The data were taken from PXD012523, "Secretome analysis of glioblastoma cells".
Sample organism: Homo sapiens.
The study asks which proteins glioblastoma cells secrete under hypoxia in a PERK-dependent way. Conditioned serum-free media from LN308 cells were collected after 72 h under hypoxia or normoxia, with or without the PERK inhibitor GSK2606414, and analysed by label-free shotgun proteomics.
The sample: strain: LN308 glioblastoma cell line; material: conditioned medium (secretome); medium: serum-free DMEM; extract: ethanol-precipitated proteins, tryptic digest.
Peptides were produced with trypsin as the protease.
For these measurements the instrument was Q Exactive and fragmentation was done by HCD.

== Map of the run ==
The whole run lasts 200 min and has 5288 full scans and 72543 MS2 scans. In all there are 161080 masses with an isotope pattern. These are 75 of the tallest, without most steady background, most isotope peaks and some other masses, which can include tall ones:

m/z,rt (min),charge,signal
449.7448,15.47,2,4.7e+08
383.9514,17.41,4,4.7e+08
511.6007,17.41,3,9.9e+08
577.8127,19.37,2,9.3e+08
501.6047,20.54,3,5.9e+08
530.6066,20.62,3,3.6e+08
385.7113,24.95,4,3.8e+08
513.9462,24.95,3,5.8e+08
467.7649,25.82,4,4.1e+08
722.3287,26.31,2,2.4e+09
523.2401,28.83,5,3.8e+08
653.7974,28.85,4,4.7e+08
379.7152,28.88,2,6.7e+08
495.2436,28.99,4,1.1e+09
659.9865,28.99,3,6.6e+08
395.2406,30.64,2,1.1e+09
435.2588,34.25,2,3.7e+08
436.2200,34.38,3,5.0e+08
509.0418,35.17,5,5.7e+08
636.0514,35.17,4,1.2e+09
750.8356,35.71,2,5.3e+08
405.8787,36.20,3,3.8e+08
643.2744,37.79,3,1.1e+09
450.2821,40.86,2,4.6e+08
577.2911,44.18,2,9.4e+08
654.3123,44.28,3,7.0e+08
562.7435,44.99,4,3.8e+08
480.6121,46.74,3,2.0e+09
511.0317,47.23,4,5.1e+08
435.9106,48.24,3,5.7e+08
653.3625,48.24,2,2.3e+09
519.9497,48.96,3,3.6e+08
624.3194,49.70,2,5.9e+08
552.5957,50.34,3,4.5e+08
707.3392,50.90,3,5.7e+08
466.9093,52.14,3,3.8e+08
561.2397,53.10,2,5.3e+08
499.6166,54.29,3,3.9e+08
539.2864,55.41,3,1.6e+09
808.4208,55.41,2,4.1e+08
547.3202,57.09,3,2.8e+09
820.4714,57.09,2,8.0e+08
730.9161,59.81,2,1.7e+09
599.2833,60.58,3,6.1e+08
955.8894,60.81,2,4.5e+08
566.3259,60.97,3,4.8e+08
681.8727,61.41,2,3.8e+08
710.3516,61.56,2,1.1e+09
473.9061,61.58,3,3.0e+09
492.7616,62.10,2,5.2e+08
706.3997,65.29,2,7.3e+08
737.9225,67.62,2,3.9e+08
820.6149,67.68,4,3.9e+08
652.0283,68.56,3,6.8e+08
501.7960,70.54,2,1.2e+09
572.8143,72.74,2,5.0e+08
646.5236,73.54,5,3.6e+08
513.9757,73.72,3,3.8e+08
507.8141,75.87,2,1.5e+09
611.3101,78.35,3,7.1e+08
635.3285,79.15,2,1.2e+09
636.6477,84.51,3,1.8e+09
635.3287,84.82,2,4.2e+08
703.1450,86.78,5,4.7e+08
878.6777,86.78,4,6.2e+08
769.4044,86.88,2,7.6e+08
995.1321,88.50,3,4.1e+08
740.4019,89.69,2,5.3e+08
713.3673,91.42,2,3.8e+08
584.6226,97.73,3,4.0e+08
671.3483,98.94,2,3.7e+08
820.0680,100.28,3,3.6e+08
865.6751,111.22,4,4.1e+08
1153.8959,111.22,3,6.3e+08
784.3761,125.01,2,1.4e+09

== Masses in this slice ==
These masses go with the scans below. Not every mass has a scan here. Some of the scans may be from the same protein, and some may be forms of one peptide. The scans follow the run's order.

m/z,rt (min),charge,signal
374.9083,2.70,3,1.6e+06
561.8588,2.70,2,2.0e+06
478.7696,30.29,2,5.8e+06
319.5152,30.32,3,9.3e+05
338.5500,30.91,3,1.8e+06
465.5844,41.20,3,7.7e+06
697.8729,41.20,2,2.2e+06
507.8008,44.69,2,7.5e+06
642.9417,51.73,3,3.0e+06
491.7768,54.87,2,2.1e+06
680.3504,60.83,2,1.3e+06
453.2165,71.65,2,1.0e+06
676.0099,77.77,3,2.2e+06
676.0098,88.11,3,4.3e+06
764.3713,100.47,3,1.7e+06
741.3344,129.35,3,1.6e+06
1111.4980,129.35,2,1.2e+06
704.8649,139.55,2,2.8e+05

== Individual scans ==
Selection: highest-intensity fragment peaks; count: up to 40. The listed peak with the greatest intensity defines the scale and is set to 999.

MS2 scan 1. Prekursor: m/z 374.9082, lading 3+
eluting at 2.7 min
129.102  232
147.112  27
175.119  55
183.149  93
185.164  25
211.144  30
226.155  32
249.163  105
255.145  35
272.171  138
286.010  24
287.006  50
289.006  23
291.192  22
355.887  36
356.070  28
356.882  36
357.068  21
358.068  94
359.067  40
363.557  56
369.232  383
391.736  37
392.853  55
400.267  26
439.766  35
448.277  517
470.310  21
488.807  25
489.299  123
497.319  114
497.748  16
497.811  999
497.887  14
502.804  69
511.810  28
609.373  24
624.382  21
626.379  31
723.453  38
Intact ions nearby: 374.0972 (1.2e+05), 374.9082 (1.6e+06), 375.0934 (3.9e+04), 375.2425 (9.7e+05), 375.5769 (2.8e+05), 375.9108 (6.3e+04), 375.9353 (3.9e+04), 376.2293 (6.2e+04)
Candidates:
* KVIREPKPR - high, 99%
Source protein: Fatty acid synthase (FASN, P49327)
Fragment matches: y1 175.119, b2-NH3 211.144, int(PK) 226.155, y4++ 249.163, y2-NH3 255.145, y2 272.171, p-NH3+++ 369.232, y6++ 391.736, y3 400.267, y7-NH3++ 439.766, y7++ 448.277, y8-H2O++ 488.807, y8-NH3++ 489.299, y4 497.319, y8++ 497.811, b5-NH3 609.373, b6 723.453

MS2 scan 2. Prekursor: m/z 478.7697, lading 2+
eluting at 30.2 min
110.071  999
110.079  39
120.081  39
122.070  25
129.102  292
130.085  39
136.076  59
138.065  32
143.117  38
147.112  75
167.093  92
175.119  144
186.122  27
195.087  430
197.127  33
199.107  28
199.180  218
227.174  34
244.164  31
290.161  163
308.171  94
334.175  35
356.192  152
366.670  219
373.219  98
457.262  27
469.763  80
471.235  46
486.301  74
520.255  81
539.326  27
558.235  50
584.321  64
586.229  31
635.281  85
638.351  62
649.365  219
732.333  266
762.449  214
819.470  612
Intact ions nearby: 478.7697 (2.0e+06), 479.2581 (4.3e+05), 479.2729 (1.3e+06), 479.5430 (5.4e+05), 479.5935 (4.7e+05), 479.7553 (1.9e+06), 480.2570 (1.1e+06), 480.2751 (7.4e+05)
Candidates:
* HGLYLPTR - high, 99%
Source protein: Fatty acid synthase (FASN, P49327)
Fragment matches: imm H 110.071, imm Y 136.076, a2 167.093, y1 175.119, b2 195.087, int(PT) 199.107, b3-H2O 290.161, b3 308.171, int(GLY) 334.175, y3-NH3 356.192, y3 373.219, p-H2O++ 469.763, b4 471.235, y4 486.301, b5 584.321, y5 649.365, y6 762.449, y7 819.470

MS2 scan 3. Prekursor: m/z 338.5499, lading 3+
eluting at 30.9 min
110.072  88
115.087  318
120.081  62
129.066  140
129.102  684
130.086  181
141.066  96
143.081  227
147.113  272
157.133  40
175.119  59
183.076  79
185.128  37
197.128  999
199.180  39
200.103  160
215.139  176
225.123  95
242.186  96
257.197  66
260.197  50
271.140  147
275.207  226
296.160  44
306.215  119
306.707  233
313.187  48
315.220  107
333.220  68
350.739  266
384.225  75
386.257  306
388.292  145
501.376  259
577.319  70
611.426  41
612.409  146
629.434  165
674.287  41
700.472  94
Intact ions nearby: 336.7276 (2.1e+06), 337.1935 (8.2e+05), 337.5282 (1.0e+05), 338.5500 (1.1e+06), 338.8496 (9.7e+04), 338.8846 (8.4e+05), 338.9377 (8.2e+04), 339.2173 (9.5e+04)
Candidates:
* VAAAVDLIIK as its M+1 isotope - very low, 35%
* QILGVIDKK - very low, 5%
Source protein: Fatty acid synthase (FASN, P49327), if the peptide is right
Fragment matches under the best match: y1-H2O 129.102, y1-NH3 130.086, y1 147.113, y2-H2O 242.186, y2 260.197, b4 313.187, y6++ 350.739, y7++ 386.257, y6 700.472

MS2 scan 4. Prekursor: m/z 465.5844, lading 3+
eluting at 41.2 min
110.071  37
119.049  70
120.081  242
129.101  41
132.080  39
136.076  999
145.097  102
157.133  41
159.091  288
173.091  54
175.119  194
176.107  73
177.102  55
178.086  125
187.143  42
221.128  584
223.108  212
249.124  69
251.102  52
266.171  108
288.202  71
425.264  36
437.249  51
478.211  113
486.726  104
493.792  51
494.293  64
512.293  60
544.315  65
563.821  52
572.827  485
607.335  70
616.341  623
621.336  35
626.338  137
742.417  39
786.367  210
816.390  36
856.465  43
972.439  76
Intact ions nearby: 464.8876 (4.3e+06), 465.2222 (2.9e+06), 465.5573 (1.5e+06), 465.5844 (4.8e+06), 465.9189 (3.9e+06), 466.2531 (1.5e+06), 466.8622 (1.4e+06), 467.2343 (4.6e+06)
Candidates:
* YSGTLNLDRVTR - high, 99%
Source protein: Fatty acid synthase (FASN, P49327)
Fragment matches: imm Y 136.076, y1 175.119, a2 223.108, b2 251.102, y4++ 266.171, y7++ 437.249, y8++ 493.792, y8++ isotope 494.293, y9++ 544.315, y10-H2O++ 563.821, y10++ 572.827, y11-H2O++ 607.335, y11++ 616.341, y6-NH3 742.417, y7-NH3 856.465
Probably mixed in: TFTAWC[+57.0215]NSHLR (3+, m/z 464.89): b2 249.124, y2 288.202, y3 425.264, y4 512.293, y5 626.338, y6 786.367

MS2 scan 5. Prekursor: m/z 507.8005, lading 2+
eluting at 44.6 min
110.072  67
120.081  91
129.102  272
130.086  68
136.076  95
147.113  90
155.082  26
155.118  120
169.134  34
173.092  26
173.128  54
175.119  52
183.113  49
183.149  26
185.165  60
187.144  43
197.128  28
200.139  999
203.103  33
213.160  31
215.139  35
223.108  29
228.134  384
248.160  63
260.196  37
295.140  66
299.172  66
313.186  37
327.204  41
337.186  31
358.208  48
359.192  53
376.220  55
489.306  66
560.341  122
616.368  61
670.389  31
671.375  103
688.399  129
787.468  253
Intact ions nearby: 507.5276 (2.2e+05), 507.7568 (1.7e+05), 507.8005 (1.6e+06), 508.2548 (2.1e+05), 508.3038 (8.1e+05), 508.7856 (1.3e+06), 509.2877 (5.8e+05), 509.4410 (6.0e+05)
Candidates:
* [+57.0215]-GLVQALQTK - medium, 70%
Source protein: Fatty acid synthase (FASN, P49327), if the peptide is right
Fragment matches: y1-H2O 129.102, y1-NH3 130.086, y1 147.113, int(LV-CO) 185.165, a2 200.139, int(LV) 213.160, b2 228.134, y2 248.160, int(VQA) 299.172, int(QAL) 313.186, b3 327.204, y3-H2O 358.208, y3-NH3 359.192, y3 376.220, y4 489.306, y5 560.341, y6-H2O 670.389, y6-NH3 671.375, y6 688.399, y7 787.468

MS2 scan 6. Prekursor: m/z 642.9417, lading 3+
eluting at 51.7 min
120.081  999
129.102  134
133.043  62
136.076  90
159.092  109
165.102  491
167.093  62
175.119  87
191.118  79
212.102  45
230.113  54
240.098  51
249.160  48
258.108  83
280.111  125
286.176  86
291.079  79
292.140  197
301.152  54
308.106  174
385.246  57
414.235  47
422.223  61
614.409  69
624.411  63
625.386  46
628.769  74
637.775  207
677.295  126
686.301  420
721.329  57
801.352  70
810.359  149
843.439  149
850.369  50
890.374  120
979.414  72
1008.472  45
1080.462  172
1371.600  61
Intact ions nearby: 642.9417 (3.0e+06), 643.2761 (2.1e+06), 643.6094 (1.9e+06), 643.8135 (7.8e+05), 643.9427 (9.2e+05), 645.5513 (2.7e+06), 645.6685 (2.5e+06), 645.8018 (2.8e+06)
Candidates:
* FC[+57.0215]FTPH[+57.0215]TEEGC[+57.0215]LSER - fairly high, 90%
Source protein: Fatty acid synthase (FASN, P49327)
Fragment matches: imm F 120.081, imm C(cam) 133.043, y1 175.119, a2 280.111, int(PH[+57.0215]) 292.140, b2 308.106, y10-H2O++ 628.769, y10++ 637.775, y11-H2O++ 677.295, y11++ 686.301, y6 721.329, y13-H2O++ 801.352, y13++ 810.359, y7 850.369, y14++ 890.374, y8 979.414, y9 1080.462, y11 1371.600

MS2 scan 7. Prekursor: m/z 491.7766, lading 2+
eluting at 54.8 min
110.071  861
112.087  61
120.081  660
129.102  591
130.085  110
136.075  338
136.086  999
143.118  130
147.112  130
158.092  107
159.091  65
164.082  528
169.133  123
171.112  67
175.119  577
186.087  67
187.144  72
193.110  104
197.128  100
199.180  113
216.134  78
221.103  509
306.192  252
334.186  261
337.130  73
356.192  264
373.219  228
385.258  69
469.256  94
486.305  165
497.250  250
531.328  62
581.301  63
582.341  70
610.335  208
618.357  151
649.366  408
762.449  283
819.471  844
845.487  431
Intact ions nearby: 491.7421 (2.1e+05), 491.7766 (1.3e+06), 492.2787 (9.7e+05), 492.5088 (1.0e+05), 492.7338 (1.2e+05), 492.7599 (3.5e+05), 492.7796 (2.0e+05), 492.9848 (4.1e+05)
Relative to scan 2, the neutral mass is about 26.01 Da heavier. Shared peaks include that scan's y1, y3, y4, y5, y6 and y7. Shifted by that mass: scan 2's b2 to 221.103, b3 to 334.186, b4 to 497.250, b5 to 610.335.
Candidates:
* [+26.0157]-HGLYLPTR - fairly high, 90%
Source protein: Fatty acid synthase (FASN, P49327)
Fragment matches: imm H 110.071, imm R-NH3 112.087, imm Y 136.075, a1 136.086, int(GL-CO) 143.118, y1-NH3 158.092, b1 164.082, int(GL) 171.112, y1 175.119, a2 193.110, b2 221.103, a3 306.192, b3 334.186, y3-NH3 356.192, y3 373.219, a4 469.256, y4 486.305, b4 497.250, a5 582.341, b5 610.335, y5 649.366, y6 762.449, y7 819.471

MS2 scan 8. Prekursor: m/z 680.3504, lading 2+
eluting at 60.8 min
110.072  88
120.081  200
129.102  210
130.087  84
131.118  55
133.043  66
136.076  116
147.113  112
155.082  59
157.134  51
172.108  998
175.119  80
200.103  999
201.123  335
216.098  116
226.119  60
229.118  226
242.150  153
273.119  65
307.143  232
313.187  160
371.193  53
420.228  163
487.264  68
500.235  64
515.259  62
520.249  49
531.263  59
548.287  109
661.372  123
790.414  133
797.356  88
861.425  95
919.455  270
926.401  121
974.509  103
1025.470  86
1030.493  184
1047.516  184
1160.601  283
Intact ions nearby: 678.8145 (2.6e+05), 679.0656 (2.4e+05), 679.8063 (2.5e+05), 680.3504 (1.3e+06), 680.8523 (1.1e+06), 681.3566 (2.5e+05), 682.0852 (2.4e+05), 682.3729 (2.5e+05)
Candidates:
* [+57.0215]-AALQEELQLC[+57.0215]K - medium, 70%
Source protein: Fatty acid synthase (FASN, P49327), if the peptide is right
Fragment matches: y1-H2O 129.102, y1-NH3 130.087, imm C(cam) 133.043, y1 147.113, a2 172.108, b2 200.103, int(LQ) 242.150, y2 307.143, b3 313.187, int(LQE) 371.193, y3 420.228, int(LQEE) 500.235, y8-H2O++ 515.259, y4-NH3 531.263, y4 548.287, y5 661.372, y6 790.414, y7 919.455, y8-NH3 1030.493, y8 1047.516, y9 1160.601

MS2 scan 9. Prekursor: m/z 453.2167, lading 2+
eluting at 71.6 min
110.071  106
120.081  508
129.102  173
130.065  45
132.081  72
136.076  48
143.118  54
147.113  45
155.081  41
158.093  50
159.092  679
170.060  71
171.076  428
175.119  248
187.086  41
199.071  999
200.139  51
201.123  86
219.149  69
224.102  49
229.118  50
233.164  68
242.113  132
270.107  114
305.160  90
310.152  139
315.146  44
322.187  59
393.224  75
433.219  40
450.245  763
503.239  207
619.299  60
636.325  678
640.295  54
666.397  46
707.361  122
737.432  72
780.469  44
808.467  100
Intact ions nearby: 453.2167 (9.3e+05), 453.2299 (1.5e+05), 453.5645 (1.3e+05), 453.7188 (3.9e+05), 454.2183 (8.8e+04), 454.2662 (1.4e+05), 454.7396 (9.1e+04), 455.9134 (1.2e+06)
Candidates:
* [+26.0157]-DGAWGAFR - fairly high, 85%
Source protein: Fatty acid synthase (FASN, P49327)
Fragment matches: imm F 120.081, y1-NH3 158.093, imm W 159.092, a2 171.076, y1 175.119, b2 199.071, a3 242.113, b3 270.107, y2-NH3 305.160, y5-NH3++ 310.152, int(GAW) 315.146, y2 322.187, y3 393.224, y4-NH3 433.219, y4 450.245, y5-NH3 619.299, y5 636.325, y6 707.361

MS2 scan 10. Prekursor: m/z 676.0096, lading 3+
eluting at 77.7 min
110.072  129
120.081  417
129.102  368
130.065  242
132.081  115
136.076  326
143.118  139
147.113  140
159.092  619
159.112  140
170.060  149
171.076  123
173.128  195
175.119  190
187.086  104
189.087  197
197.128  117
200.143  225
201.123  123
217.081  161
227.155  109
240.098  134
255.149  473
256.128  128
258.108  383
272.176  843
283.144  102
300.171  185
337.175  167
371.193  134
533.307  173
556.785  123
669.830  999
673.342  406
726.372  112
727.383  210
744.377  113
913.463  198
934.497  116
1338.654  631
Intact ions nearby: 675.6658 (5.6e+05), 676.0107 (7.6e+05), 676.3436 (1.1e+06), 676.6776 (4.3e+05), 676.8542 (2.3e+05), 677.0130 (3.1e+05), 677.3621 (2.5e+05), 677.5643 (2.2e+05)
Candidates:
* WLSTSIPEAQWH[+57.0215]SSLAR - fairly high, 90%
Source protein: Fatty acid synthase (FASN, P49327)
Fragment matches: imm H 110.072, imm W 159.092, int(ST-H2O) 171.076, int(LS-CO) 173.128, y1 175.119, int(ST) 189.087, int(LS) 201.123, a2 272.176, b2 300.171, y5 533.307, y9++ 556.785, y11++ 669.830, y12++ 726.372, y6 727.383, y7 913.463, y11 1338.654

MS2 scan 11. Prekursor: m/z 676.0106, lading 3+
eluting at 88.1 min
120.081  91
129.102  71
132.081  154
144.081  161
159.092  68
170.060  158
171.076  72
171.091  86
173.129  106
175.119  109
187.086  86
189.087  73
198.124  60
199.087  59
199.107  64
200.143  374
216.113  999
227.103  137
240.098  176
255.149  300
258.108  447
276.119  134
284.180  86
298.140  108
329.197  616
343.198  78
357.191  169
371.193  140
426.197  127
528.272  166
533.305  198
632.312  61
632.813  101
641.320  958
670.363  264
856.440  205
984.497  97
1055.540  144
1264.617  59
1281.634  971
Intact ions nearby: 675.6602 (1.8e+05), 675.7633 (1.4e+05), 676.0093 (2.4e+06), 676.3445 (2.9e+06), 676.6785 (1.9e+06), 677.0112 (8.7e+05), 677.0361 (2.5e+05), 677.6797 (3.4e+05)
Candidates:
* [+57.0215]-WLSTSIPEAQWHSSLAR - low, 45%
Source protein: Fatty acid synthase (FASN, P49327), if the peptide is right
Fragment matches: imm W 159.092, int(ST-H2O) 171.076, y1 175.119, int(ST) 189.087, int(PE-CO) 199.107, a1 216.113, int(PE) 227.103, int(STS-H2O) 258.108, int(STS) 276.119, int(PEA) 298.140, a2 329.197, b2 357.191, int(PEAQ) 426.197, y9++ 528.272, y5 533.305, y11-NH3++ 632.813, y11++ 641.320, y6 670.363, y7 856.440, y8 984.497, y9 1055.540, y11-NH3 1264.617, y11 1281.634

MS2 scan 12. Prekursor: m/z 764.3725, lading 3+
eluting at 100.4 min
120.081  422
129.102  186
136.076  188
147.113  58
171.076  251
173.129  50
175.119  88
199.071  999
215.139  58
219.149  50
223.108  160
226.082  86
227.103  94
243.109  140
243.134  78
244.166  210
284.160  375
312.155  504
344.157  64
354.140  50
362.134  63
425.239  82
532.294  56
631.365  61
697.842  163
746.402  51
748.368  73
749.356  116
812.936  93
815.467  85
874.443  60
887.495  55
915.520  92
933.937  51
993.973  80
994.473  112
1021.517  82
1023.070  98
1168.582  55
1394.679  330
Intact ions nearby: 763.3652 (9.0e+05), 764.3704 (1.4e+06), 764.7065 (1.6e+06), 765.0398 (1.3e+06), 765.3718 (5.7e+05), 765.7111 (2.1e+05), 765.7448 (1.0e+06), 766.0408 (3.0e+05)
Candidates:
* [+26.0157]-DGLLENQTPEFFQDVC[+57.0215]KPK - fairly high, 85%
Source protein: Fatty acid synthase (FASN, P49327)
Fragment matches: imm F 120.081, y1-H2O 129.102, y1 147.113, a2 171.076, b2 199.071, int(LE-CO) 215.139, int(PE) 227.103, int(NQ) 243.109, int(LE) 243.134, y2 244.166, a3 284.160, b3 312.155, int(NQT) 344.157, b4 425.239, y4 532.294, y5 631.365, y11++ 697.842, y12++ 748.368, y7 874.443, y15++ 933.937, y8 1021.517, y9 1168.582, y11 1394.679

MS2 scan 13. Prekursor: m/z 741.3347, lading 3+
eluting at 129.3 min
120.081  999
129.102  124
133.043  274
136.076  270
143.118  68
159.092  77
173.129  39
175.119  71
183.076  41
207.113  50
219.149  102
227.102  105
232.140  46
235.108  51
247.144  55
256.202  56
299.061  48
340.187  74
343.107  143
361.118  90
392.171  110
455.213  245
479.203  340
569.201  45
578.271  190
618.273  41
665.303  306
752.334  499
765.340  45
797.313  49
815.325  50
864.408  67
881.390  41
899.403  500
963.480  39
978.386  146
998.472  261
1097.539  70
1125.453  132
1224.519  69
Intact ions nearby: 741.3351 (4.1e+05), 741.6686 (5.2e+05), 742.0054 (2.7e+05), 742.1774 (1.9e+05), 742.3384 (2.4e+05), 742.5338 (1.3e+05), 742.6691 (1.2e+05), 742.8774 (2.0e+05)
Candidates:
* EAC[+57.0215]PELDYFVVFSSVSC[+57.0215]GR - high, 99%
Source protein: Fatty acid synthase (FASN, P49327)
Fragment matches: imm F 120.081, imm C(cam) 133.043, imm Y 136.076, y1 175.119, b2-H2O 183.076, int(FS-CO) 207.113, int(FV-CO) 219.149, int(PE) 227.102, y2 232.140, int(FS) 235.108, int(FV) 247.144, int(PEL) 340.187, b3-H2O 343.107, b3 361.118, y3 392.171, int(PELD) 455.213, y4 479.203, b5-H2O 569.201, y5 578.271, int(PELDY) 618.273, y6 665.303, y7 752.334, int(PELDYF) 765.340, b7-H2O 797.313, b7 815.325, y8-H2O 881.390, y8 899.403, b8 978.386, y9 998.472, y10 1097.539, b9 1125.453, b10 1224.519

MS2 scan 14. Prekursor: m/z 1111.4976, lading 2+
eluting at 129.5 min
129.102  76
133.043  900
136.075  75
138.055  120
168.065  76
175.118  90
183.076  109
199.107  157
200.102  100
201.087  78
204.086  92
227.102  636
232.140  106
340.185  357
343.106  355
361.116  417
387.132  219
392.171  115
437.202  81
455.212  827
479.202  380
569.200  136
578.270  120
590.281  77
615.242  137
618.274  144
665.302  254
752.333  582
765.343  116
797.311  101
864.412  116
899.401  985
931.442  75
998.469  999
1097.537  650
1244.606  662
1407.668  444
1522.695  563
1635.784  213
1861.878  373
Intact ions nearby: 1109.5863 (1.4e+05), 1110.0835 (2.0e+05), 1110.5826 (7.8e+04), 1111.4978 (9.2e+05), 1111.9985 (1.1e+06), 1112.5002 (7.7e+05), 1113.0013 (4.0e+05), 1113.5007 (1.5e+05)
Same neutral mass as scan 13, at another charge and at about the same time. Recurring here: that scan's y3, y4, y5, y6, y7, y8, y9 and y10.
Candidates:
* EAC[+57.0215]PELDYFVVFSSVSC[+57.0215]GR - high, 99%
Source protein: Fatty acid synthase (FASN, P49327)
Fragment matches: imm C(cam) 133.043, imm Y 136.075, y1 175.118, b2-H2O 183.076, int(PE-CO) 199.107, b2 201.087, int(PE) 227.102, y2 232.140, int(PEL) 340.185, b3-H2O 343.106, b3 361.116, int(C[+57.0215]PE) 387.132, y3 392.171, int(PELD) 455.212, y4 479.202, b5-H2O 569.200, y5 578.270, int(PELDY) 618.274, y6 665.302, y7 752.333, int(PELDYF) 765.343, b7-H2O 797.311, y8 899.401, y16++ 931.442, y9 998.469, y10 1097.537, y11 1244.606, y12 1407.668, y13 1522.695, y14 1635.784, y16 1861.878

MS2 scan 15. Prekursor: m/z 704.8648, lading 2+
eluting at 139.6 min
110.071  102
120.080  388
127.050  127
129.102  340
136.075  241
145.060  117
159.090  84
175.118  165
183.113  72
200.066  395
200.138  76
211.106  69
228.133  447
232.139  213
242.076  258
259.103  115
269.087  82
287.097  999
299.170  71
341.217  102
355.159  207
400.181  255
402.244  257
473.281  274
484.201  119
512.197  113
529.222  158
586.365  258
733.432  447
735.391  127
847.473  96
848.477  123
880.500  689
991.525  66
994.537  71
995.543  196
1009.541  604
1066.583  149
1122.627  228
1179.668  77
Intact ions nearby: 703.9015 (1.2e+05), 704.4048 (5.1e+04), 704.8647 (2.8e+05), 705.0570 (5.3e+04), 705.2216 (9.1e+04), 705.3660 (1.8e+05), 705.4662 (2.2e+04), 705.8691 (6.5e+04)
Candidates:
* [+57.0215]-DNLEFFLAGIGR - medium, 65%
* D[+57.0215]NLEFFLAGIGR - very low, 5%
Source protein: Fatty acid synthase (FASN, P49327), if the peptide is right
Fragment matches under the best match: imm F 120.080, a1 145.060, y1 175.118, int(NL-CO) 200.138, int(NL) 228.133, y2 232.139, a2 259.103, b2-H2O 269.087, b2 287.097, int(AGIG) 299.170, b3 400.181, y4 402.244, y5 473.281, b4-NH3 512.197, b4 529.222, y6 586.365, y7 733.432, y8 880.500, y9-H2O 991.525, y9 1009.541, y10 1122.627

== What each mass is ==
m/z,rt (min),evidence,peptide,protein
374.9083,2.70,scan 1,KVIREPKPR,FASN
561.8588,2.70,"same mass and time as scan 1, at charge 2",KVIREPKPR,FASN
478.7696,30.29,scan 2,HGLYLPTR,FASN
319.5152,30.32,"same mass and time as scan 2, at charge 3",HGLYLPTR,FASN
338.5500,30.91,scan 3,VAAAVDLIIK as its M+1 isotope (only a guess),"FASN, if the peptide is right"
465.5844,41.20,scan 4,YSGTLNLDRVTR,FASN
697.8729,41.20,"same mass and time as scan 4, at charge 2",YSGTLNLDRVTR,FASN
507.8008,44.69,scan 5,[+57.0215]-GLVQALQTK (uncertain),"FASN, if the peptide is right"
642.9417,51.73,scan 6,FC[+57.0215]FTPH[+57.0215]TEEGC[+57.0215]LSER,FASN
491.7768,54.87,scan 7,[+26.0157]-HGLYLPTR,FASN
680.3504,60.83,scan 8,[+57.0215]-AALQEELQLC[+57.0215]K (uncertain),"FASN, if the peptide is right"
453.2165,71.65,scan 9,[+26.0157]-DGAWGAFR,FASN
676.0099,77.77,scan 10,WLSTSIPEAQWH[+57.0215]SSLAR,FASN
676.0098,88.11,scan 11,[+57.0215]-WLSTSIPEAQWHSSLAR (only a guess),"FASN, if the peptide is right"
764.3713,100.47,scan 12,[+26.0157]-DGLLENQTPEFFQDVC[+57.0215]KPK,FASN
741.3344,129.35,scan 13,EAC[+57.0215]PELDYFVVFSSVSC[+57.0215]GR,FASN
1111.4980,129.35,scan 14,EAC[+57.0215]PELDYFVVFSSVSC[+57.0215]GR,FASN
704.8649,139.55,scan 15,[+57.0215]-DNLEFFLAGIGR (uncertain),"FASN, if the peptide is right"

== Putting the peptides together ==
- Scans 1, 2, 4, 6, 7, 9, 10, 12, 13 and 14: 8 peptides of Fatty acid synthase (FASN, P49327). These scans cover residues 700-708, 712-728, 1044-1051, 1117-1131, 1508-1515 and 1977-2026 of its 2511 residues. Scans 3, 5, 8, 11 and 15 may belong here too.